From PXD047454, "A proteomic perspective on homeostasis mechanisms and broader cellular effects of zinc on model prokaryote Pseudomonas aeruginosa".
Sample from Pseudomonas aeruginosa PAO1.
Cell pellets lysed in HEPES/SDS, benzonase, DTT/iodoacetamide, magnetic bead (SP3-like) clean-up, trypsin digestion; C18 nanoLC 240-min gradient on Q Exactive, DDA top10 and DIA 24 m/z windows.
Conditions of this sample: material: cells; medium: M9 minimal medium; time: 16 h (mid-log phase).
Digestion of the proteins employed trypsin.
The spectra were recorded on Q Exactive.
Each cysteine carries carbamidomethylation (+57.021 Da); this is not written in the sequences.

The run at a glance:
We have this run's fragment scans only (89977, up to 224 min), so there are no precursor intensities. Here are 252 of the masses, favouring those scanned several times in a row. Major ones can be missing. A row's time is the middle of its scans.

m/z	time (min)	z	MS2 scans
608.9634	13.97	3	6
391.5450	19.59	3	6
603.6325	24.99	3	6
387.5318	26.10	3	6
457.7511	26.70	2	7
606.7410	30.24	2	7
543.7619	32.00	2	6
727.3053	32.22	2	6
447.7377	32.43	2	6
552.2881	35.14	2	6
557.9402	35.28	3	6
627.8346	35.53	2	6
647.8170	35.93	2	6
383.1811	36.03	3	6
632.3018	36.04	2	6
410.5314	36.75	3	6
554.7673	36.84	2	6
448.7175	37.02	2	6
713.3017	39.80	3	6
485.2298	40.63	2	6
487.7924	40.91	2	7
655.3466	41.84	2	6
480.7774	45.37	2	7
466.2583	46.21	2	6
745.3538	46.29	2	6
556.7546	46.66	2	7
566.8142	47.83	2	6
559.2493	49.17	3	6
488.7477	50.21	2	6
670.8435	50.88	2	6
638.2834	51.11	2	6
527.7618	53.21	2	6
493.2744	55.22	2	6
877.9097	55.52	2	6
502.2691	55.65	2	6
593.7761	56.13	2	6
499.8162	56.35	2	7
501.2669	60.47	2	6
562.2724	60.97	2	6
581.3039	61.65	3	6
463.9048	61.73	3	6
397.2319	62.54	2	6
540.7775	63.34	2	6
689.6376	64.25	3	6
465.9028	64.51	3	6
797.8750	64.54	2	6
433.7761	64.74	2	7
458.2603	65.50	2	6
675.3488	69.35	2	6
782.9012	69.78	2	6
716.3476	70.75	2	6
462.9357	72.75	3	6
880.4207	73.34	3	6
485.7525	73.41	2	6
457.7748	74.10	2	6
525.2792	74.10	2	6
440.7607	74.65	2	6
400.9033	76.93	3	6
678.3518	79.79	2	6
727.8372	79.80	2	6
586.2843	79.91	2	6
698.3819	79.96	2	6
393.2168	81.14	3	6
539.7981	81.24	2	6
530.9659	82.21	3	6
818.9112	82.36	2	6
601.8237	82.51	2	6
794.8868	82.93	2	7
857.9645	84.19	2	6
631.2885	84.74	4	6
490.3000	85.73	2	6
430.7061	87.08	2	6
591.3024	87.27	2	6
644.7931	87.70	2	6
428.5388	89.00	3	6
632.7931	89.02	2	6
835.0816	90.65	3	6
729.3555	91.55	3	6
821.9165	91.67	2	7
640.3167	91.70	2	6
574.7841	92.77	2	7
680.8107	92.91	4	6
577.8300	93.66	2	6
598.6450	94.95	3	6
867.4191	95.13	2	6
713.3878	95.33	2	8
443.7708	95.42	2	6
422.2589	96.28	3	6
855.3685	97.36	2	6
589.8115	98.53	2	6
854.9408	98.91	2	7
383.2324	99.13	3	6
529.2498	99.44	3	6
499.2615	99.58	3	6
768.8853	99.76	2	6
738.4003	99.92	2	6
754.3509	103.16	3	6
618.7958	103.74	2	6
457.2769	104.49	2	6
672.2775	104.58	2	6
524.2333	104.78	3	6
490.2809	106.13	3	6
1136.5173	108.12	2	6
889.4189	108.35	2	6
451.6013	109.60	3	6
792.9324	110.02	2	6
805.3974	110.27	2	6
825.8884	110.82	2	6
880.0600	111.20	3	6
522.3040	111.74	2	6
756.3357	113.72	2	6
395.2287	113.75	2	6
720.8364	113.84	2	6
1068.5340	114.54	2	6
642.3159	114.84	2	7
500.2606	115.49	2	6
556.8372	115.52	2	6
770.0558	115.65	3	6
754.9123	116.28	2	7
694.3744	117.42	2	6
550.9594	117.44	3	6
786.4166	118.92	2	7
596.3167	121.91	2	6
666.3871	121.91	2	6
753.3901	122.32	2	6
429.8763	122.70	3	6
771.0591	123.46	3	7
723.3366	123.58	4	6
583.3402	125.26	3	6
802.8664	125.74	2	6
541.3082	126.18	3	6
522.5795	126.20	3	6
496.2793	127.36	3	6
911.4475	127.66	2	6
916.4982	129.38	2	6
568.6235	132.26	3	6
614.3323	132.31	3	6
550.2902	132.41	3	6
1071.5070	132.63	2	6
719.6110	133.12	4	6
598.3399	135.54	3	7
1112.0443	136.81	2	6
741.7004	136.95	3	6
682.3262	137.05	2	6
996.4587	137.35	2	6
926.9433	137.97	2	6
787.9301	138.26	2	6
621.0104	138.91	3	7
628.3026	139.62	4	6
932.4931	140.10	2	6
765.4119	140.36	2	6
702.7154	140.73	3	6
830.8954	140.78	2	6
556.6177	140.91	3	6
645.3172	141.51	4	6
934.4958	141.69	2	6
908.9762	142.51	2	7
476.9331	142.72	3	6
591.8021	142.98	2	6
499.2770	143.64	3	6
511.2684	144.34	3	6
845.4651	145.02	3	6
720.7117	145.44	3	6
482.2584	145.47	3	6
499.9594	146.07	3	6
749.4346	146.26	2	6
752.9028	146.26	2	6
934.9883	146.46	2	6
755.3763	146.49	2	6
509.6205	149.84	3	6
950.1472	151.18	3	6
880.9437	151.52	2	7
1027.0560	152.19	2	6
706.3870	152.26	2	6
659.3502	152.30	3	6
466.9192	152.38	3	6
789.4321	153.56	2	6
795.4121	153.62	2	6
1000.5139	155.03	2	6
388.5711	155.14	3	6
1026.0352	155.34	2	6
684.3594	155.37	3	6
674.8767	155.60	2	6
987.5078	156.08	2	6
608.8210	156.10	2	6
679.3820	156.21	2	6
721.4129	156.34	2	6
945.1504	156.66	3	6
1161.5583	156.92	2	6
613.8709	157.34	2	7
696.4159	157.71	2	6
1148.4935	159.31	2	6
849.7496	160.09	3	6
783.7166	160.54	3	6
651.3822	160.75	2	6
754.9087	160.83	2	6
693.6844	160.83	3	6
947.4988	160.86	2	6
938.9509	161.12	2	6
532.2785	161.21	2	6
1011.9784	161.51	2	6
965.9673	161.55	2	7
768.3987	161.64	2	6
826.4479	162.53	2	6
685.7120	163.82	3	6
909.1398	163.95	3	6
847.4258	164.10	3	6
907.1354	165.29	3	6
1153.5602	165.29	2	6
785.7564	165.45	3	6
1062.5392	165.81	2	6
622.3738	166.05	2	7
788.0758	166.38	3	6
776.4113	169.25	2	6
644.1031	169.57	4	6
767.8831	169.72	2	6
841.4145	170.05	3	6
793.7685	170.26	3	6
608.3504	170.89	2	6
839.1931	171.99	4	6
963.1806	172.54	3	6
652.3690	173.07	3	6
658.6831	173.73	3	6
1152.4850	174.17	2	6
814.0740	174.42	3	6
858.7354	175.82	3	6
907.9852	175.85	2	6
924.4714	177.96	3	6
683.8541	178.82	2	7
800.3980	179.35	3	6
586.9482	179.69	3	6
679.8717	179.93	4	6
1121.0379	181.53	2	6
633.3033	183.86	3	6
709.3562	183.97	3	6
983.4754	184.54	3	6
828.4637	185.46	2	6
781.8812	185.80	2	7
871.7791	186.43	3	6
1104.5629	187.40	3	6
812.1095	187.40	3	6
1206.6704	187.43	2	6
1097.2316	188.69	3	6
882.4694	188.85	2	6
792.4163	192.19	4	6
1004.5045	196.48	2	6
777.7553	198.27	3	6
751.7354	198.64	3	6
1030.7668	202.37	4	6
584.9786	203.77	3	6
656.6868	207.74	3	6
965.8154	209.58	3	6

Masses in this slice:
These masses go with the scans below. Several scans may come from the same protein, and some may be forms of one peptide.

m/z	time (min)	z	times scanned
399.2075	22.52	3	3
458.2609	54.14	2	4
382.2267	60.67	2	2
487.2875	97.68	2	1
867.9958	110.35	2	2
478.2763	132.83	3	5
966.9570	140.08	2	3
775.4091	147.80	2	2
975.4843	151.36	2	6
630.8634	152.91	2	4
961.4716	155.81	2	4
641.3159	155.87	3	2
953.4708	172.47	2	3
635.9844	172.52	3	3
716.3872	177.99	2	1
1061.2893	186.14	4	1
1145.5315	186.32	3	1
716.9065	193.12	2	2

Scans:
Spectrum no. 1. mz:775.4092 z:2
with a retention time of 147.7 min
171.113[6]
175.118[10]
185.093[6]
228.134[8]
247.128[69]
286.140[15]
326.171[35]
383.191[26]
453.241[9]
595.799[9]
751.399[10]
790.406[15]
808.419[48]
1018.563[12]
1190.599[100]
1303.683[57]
Fragment assignments:
171.11  int(GL)
185.09  int(SP)
247.13  y2
286.14  int(LDG)
326.17  int(PLD)
383.19  int(PLDG)
453.24  b9++
595.80  b12++
790.41  b8-H2O
808.42  b8
1018.56  b10
1190.60  b12
1303.68  b13
First choice: KLYASASSPLDGLID (very likely)

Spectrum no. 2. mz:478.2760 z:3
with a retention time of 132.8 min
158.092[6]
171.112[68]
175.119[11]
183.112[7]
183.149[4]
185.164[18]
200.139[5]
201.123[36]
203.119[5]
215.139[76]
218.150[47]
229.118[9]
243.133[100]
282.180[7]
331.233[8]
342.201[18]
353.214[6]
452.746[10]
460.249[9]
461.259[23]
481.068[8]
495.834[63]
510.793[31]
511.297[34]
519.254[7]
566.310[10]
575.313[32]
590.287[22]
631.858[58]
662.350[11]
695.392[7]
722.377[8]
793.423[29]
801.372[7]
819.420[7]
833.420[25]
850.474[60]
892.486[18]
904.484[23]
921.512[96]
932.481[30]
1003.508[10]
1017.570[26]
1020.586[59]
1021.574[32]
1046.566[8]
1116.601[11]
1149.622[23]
Fragment assignments:
171.11  b2
183.11  y3++
200.14  y2-H2O
201.12  y2-NH3
218.15  y2
566.31  y11-H2O++
575.31  y11++
631.86  y12++
793.42  y7
892.49  y8
1149.62  y11
First choice: LGLGSLVDLAEFAK (very likely)

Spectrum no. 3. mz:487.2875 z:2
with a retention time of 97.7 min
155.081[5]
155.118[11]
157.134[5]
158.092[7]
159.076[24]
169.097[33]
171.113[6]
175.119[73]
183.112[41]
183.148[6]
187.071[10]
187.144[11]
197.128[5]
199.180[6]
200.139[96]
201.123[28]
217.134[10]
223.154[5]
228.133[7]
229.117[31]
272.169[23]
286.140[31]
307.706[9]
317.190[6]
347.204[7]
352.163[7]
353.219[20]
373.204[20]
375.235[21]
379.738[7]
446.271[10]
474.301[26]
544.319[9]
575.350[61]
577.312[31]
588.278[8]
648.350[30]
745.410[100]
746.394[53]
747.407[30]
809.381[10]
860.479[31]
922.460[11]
Fragment assignments:
158.09  y1-NH3
175.12  y1
201.12  a2
229.12  b2
286.14  b3
375.24  y3
474.30  y4
575.35  y5
860.48  y8
First choice: LDGLTVISR (near certain)

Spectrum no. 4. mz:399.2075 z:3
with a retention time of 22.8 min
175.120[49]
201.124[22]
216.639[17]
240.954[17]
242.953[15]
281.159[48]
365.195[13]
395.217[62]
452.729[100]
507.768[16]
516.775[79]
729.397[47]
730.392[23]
Fragment assignments:
175.12  y1
216.64  y3++
281.16  y4++
395.22  y6++
452.73  y7++
507.77  y8-H2O++
516.78  y8++
First choice: YKDLDETRR (near certain)

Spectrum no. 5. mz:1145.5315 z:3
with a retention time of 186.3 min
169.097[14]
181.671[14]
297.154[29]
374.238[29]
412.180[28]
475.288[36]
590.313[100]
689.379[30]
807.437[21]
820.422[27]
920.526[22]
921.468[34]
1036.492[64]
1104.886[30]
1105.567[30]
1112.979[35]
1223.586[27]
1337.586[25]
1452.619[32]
Fragment assignments:
169.10  int(PA)
297.15  int(PAQ)
374.24  y3
412.18  int(DPAQ)
475.29  y4
590.31  y5
689.38  y6
807.44  b9-NH3
820.42  y7
920.53  b10-NH3
921.47  y8
1036.49  y9
1337.59  y11
1452.62  y12
First choice: GLINNAGLALGTDPAQSCDLDDWDTMVDTNIK with an M+1 precursor (long shot) or GLINNAGLALGTDPAQ(+0.98)SCDLDDWDTMVDTNIK (long shot) or GLIN(+0.98)NAGLALGTDPAQSCDLDDWDTMVDTNIK (long shot) or GLINN(+0.98)AGLALGTDPAQSCDLDDWDTMVDTNIK (long shot)
The 1 Da shift has two readings: isotope or deamidation.

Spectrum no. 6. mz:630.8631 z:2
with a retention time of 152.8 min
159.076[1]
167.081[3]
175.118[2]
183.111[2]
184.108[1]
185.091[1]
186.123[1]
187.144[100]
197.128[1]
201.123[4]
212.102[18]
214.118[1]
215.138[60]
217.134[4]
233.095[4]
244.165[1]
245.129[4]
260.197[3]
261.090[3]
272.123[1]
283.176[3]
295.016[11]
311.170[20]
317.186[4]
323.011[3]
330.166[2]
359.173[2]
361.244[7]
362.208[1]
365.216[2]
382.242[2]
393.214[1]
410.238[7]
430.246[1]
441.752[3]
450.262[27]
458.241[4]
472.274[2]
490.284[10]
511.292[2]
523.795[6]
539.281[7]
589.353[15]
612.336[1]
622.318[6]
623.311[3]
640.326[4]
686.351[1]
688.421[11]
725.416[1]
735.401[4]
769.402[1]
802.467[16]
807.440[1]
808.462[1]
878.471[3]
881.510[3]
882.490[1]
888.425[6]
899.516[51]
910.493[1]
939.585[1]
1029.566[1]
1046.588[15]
Fragment assignments:
184.11  int(PN-CO)
186.12  int(NV-CO)
187.14  a2
197.13  b2-H2O
212.10  int(PN)
214.12  int(NV)
215.14  b2
217.13  int(FP-CO)
245.13  int(FP)
260.20  y2
311.17  int(PNV)
330.17  int(VET)
359.17  int(FPN)
361.24  y3
362.21  b3
410.24  int(PNVV)
441.75  y8-NH3++
450.26  y8++
458.24  int(FPNV)
472.27  y4-H2O
490.28  y4
523.80  y9++
539.28  int(PNVVE)
589.35  y5
640.33  int(PNVVET)
688.42  y6
802.47  y7
881.51  y8-H2O
882.49  y8-NH3
899.52  y8
1029.57  y9-NH3
1046.59  y9
First choice: TLFPNVVETLK (near certain)

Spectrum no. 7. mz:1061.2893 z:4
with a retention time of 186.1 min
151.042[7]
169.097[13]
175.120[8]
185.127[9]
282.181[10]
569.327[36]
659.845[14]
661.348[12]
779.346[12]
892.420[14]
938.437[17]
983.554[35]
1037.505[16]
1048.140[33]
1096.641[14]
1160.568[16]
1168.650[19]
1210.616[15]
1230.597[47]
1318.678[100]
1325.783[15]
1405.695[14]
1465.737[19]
Fragment assignments: -
First choice: unknown

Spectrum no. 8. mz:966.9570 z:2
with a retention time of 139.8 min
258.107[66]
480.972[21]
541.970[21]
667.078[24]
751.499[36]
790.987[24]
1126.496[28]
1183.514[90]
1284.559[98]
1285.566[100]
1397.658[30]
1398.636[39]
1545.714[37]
Fragment assignments:
258.11  b3-H2O
1126.50  y11
1183.51  y12
1284.56  y13
1285.57  y13 isotope
1397.66  y14
First choice: SSTLFITGATSGFGEACAR (toss-up)

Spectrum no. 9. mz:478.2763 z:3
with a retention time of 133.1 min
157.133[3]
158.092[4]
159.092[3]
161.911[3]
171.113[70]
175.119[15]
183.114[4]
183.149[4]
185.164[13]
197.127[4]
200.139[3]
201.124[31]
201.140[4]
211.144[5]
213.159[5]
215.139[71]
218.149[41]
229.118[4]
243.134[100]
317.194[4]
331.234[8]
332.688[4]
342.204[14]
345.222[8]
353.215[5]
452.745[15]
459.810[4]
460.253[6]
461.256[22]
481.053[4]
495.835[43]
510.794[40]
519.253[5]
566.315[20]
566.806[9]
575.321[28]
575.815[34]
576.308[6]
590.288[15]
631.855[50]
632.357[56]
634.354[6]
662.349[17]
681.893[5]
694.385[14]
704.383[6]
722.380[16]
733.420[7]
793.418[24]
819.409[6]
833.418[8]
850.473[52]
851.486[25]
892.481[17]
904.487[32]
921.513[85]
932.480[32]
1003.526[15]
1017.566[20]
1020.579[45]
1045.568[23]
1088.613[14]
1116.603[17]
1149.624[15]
Same precursor as scan 2 and at about the same time. The peaks in common include scan 2's b2, y2, y3++, y7, y8, y11, y11++ and y12++.
Fragment assignments:
171.11  b2
183.11  y3++
200.14  y2-H2O
201.12  y2-NH3
218.15  y2
566.32  y11-H2O++
566.81  y11-NH3++
575.32  y11++
631.86  y12++
632.36  y12++ isotope
793.42  y7
892.48  y8
1149.62  y11
First choice: LGLGSLVDLAEFAK (likely)

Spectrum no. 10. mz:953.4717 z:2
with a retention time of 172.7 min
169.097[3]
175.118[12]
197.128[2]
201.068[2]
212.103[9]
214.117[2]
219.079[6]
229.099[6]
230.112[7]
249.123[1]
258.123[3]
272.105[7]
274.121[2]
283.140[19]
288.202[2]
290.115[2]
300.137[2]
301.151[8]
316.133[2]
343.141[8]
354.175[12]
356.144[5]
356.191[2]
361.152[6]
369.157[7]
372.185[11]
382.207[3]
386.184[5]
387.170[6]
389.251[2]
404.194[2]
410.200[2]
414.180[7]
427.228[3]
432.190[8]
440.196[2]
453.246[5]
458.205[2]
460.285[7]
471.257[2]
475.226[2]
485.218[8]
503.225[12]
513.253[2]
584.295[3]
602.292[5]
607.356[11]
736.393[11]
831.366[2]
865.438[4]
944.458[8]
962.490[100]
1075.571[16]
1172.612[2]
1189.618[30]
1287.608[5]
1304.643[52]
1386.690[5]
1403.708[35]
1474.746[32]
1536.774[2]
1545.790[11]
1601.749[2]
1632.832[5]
Fragment assignments:
175.12  y1
201.07  int(MS-H2O)
212.10  int(SAA-H2O)
219.08  int(MS)
230.11  int(SAA)
272.11  int(AMS-H2O)
274.12  b3
288.20  y2
290.12  int(AMS)
343.14  b4-H2O
356.14  int(PEE)
361.15  b4
389.25  y3
404.19  a5
414.18  b5-H2O
432.19  b5
460.29  y4
485.22  b6-H2O
503.23  b6
602.29  b7
607.36  y5
736.39  y6
831.37  b9
865.44  y7
944.46  b10
962.49  y8
1075.57  y9
1189.62  y10
1287.61  y11-NH3
1304.64  y11
1386.69  y12-NH3
1403.71  y12
1474.75  y13
1545.79  y14
1632.83  y15
First choice: AAMSAAVDNLPEEFATLR (near certain)

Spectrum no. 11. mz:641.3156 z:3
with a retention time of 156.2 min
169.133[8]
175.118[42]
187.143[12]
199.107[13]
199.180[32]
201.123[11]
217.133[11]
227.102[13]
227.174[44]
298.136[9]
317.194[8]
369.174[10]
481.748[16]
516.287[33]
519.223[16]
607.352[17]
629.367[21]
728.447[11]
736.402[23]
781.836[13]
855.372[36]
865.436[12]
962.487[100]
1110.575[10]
Against scan 10, this peptide measures about 16.00 Da heavier. The peaks in common include scan 10's y1, y5, y6, y7 and y8. Shifted by that mass: scan 10's b6 to 519.22.
Fragment assignments:
175.12  y1
199.11  int(PE-CO)
227.10  int(PE)
481.75  y8++
519.22  b6
607.35  y5
736.40  y6
865.44  y7
962.49  y8
First choice: AAM(+15.99)SAAVDNLPEEFATLR (very likely)

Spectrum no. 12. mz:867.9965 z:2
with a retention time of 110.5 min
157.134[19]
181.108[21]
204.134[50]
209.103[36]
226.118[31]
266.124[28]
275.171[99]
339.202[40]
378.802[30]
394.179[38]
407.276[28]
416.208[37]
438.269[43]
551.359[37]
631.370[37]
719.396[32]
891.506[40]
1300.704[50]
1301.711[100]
Fragment assignments:
204.13  y2
266.12  int(AHG)
275.17  y3
631.37  y7
719.40  y16++
891.51  b10
1300.70  y15
First choice: LIAHGAGASIVNLGSVAGK (very likely)

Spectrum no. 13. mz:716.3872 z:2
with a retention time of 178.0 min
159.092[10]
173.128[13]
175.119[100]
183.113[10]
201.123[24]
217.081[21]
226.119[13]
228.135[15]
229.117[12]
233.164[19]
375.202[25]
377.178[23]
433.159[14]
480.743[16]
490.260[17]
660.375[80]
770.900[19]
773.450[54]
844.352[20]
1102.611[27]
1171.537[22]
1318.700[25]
Fragment assignments:
173.13  a2
175.12  y1
183.11  b2-H2O
201.12  b2
217.08  int(SE)
377.18  y3
433.16  int(SESE)
490.26  y4
773.45  y7
1102.61  y10
First choice: ISESELIGLLSDR (near certain)

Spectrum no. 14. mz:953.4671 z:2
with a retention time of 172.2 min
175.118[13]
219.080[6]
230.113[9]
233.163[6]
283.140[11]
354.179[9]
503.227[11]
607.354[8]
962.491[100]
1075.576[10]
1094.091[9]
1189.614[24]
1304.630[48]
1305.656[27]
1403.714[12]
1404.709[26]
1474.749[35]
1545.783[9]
Same precursor as scan 10. Shared peaks include that scan's y1, y5, y8, y9, y10, y12, y13 and y14.
Fragment assignments:
175.12  y1
219.08  int(MS)
230.11  int(SAA)
503.23  b6
607.35  y5
962.49  y8
1075.58  y9
1189.61  y10
1403.71  y12
1474.75  y13
1545.78  y14
First choice: AAMSAAVDNLPEEFATLR (very likely)

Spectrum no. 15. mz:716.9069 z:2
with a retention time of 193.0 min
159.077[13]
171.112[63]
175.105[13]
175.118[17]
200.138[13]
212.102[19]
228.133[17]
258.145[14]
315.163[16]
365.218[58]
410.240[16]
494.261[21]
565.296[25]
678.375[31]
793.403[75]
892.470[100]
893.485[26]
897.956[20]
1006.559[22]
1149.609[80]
Same neutral mass as scan 2, in a different charge state, but 60 min later. The peaks in common include that scan's b2, y8 and y11.
Fragment assignments:
171.11  b2
200.14  y2-H2O
228.13  int(GLG)
258.15  int(LGS)
315.16  int(GLGS)
365.22  y3
410.24  b5-H2O
494.26  y4
565.30  y5
678.38  y6
793.40  y7
892.47  y8
1149.61  y11
First choice: LGLGSLVDLAEFAK (near certain)

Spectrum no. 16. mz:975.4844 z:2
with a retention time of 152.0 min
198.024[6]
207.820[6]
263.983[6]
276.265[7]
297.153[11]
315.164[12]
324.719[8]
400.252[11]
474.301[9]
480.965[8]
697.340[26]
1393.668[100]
Fragment assignments:
297.15  b3-H2O
315.16  b3
474.30  y4
697.34  y12++
1393.67  y12
First choice: VTNLEPGLCESEFSLVR (toss-up)

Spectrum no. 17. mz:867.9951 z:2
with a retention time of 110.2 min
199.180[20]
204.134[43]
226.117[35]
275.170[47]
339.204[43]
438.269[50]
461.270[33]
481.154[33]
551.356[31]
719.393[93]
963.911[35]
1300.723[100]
Same precursor as scan 12 and at about the same time. Recurring here: scan 12's y2, y3, y15 and y16++.
Fragment assignments:
199.18  a2
204.13  y2
275.17  y3
461.27  y5
719.39  y16++
1300.72  y15
First choice: LIAHGAGASIVNLGSVAGK (very likely)

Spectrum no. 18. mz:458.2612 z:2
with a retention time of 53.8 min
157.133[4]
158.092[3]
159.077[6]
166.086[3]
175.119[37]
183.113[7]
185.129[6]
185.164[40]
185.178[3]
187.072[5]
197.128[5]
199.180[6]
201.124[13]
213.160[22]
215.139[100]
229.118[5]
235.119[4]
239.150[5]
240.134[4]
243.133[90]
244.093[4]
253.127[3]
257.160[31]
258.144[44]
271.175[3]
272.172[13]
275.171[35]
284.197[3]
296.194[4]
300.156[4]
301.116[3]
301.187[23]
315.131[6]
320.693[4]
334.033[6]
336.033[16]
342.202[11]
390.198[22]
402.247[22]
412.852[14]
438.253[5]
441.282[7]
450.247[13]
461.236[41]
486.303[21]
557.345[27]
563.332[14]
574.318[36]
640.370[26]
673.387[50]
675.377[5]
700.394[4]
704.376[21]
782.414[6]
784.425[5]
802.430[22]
Fragment assignments:
157.13  int(LA-CO)
159.08  int(AD-CO)
185.13  int(LA)
185.16  int(VL-CO)
187.07  int(AD)
201.12  int(EV-CO)
213.16  int(VL)
215.14  a2
229.12  int(EV)
243.13  b2
244.09  int(DQ)
257.16  y2-H2O
258.14  y2-NH3
275.17  y2
284.20  int(VLA)
300.16  int(LAD)
315.13  int(ADQ)
342.20  b3
390.20  y3
461.24  y4
574.32  y5
673.39  y6
784.43  y7-H2O
802.43  y7
First choice: LEVLADQK (near certain)

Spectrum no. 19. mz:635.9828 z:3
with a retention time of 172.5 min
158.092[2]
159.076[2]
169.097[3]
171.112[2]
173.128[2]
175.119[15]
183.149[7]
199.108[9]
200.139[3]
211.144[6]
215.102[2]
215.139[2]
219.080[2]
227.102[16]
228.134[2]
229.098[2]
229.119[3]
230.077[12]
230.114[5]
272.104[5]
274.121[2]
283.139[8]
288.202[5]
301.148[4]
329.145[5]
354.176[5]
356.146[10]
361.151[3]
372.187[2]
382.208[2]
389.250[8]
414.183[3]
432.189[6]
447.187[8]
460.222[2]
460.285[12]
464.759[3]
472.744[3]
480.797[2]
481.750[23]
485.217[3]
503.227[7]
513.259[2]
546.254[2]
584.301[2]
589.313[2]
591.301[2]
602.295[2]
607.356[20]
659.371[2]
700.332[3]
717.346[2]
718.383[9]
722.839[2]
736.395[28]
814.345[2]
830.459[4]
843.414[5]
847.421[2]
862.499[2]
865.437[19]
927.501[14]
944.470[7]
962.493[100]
Same neutral mass as scan 10, in a different charge state and at about the same time. Shared peaks include that scan's y1, y2, y3, y4, y5, y6, y7 and y8.
Fragment assignments:
158.09  y1-NH3
159.08  int(SA)
171.11  int(AV)
175.12  y1
183.15  int(LP-CO)
199.11  int(PE-CO)
200.14  int(NL-CO)
211.14  int(LP)
215.10  int(VD)
215.14  int(TL)
219.08  int(MS)
227.10  int(PE)
228.13  int(NL)
230.08  int(DN)
230.11  int(SAA)
274.12  b3
288.20  y2
329.15  int(VDN)
356.15  int(PEE)
361.15  b4
389.25  y3
414.18  b5-H2O
432.19  b5
460.29  y4
472.74  y8-H2O++
481.75  y8++
485.22  b6-H2O
503.23  b6
602.30  b7
607.36  y5
718.38  y6-H2O
736.40  y6
814.35  b9-NH3
847.42  y7-H2O
865.44  y7
944.47  y8-H2O
962.49  y8
First choice: AAMSAAVDNLPEEFATLR (near certain)

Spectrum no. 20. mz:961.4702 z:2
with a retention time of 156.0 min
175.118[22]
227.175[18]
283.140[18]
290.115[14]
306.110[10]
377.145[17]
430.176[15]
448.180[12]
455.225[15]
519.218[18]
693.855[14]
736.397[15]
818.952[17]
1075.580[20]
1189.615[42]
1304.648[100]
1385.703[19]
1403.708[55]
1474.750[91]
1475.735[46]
Same neutral mass as scan 11, at another charge and at about the same time. Recurring here: scan 11's b6, y1 and y6.
Fragment assignments:
175.12  y1
290.12  b3
306.11  int(AM(+15.99)S)
377.15  b4
430.18  b5-H2O
448.18  b5
455.23  b6-CH4SO
519.22  b6
693.86  y12-NH3++
736.40  y6
1075.58  y9
1189.62  y10
1304.65  y11
1385.70  y12-H2O
1403.71  y12
1474.75  y13
First choice: AAM(+15.99)SAAVDNLPEEFATLR (near certain)

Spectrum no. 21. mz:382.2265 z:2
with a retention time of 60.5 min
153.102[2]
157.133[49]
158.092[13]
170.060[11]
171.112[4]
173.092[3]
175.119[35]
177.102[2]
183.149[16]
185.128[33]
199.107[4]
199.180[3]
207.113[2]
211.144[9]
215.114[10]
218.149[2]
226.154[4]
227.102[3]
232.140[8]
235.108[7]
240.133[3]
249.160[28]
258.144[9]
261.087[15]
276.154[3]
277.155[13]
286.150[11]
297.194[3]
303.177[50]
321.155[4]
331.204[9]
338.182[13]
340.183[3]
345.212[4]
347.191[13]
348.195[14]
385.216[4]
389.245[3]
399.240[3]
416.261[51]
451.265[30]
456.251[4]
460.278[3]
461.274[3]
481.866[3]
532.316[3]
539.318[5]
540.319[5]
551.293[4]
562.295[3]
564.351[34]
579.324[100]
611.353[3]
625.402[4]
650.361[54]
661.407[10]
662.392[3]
Fragment assignments:
157.13  a2
158.09  y1-NH3
175.12  y1
185.13  b2
207.11  int(AY-CO)
215.11  y2-NH3
232.14  y2
235.11  int(AY)
249.16  int(YL-CO)
277.16  int(YL)
286.15  y3-NH3
303.18  y3
348.20  b3
416.26  y4
461.27  b4
532.32  b5
562.30  y5-NH3
579.32  y5
650.36  y6
First choice: LAYLAGR (near certain)

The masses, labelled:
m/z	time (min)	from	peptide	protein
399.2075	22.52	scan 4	YKDLDETRR	thiG
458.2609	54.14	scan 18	LEVLADQK	thiG
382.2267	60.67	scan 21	LAYLAGR	thiG
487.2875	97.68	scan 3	LDGLTVISR	rocA1
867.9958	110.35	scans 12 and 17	LIAHGAGASIVNLGSVAGK	Probable short-chain dehydrogenase (Q9HUQ6)
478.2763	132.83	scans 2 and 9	LGLGSLVDLAEFAK	rocA1
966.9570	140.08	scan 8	SSTLFITGATSGFGEACAR (uncertain)	Probable short-chain dehydrogenase (Q9HUQ6), if the peptide is right
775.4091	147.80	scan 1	KLYASASSPLDGLID	thiG
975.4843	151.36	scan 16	VTNLEPGLCESEFSLVR (uncertain)	Probable short-chain dehydrogenase (Q9HUQ6), if the peptide is right
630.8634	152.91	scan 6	TLFPNVVETLK	thiG
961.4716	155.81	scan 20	AAM(+15.99)SAAVDNLPEEFATLR	Probable short-chain dehydrogenase (Q9HUQ6)
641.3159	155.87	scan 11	AAM(+15.99)SAAVDNLPEEFATLR	Probable short-chain dehydrogenase (Q9HUQ6)
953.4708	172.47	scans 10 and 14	AAMSAAVDNLPEEFATLR	Probable short-chain dehydrogenase (Q9HUQ6)
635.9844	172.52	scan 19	AAMSAAVDNLPEEFATLR	Probable short-chain dehydrogenase (Q9HUQ6)
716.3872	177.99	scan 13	ISESELIGLLSDR	rocA1
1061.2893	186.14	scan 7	no label	-
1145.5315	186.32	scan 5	GLINNAGLALGTDPAQSCDLDDWDTMVDTNIK with an M+1 precursor (uncertain)	Probable short-chain dehydrogenase (Q9HUQ6)
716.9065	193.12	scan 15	LGLGSLVDLAEFAK	rocA1

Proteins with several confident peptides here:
- Scans 1, 4, 6, 18 and 21: 5 peptides of Thiazole synthase (thiG, Q9I6B4). These scans cover residues 29-37, 108-126, 241-247 and 251-265 of its 265 residues.
- Scans 2, 3, 13 and 15: 3 peptides of Two-component response regulator RocA1 (rocA1, Q9HX68). These scans cover residues 59-67, 139-151 and 190-203 of its 209 residues. Scan 9 may belong here too.
- Scans 5, 10, 11, 12, 14, 17, 19 and 20: 3 peptides of Probable short-chain dehydrogenase (PA4907, Q9HUQ6). These scans cover residues 63-112 and 125-143 of its 253 residues. Scans 8 and 16 may belong here too.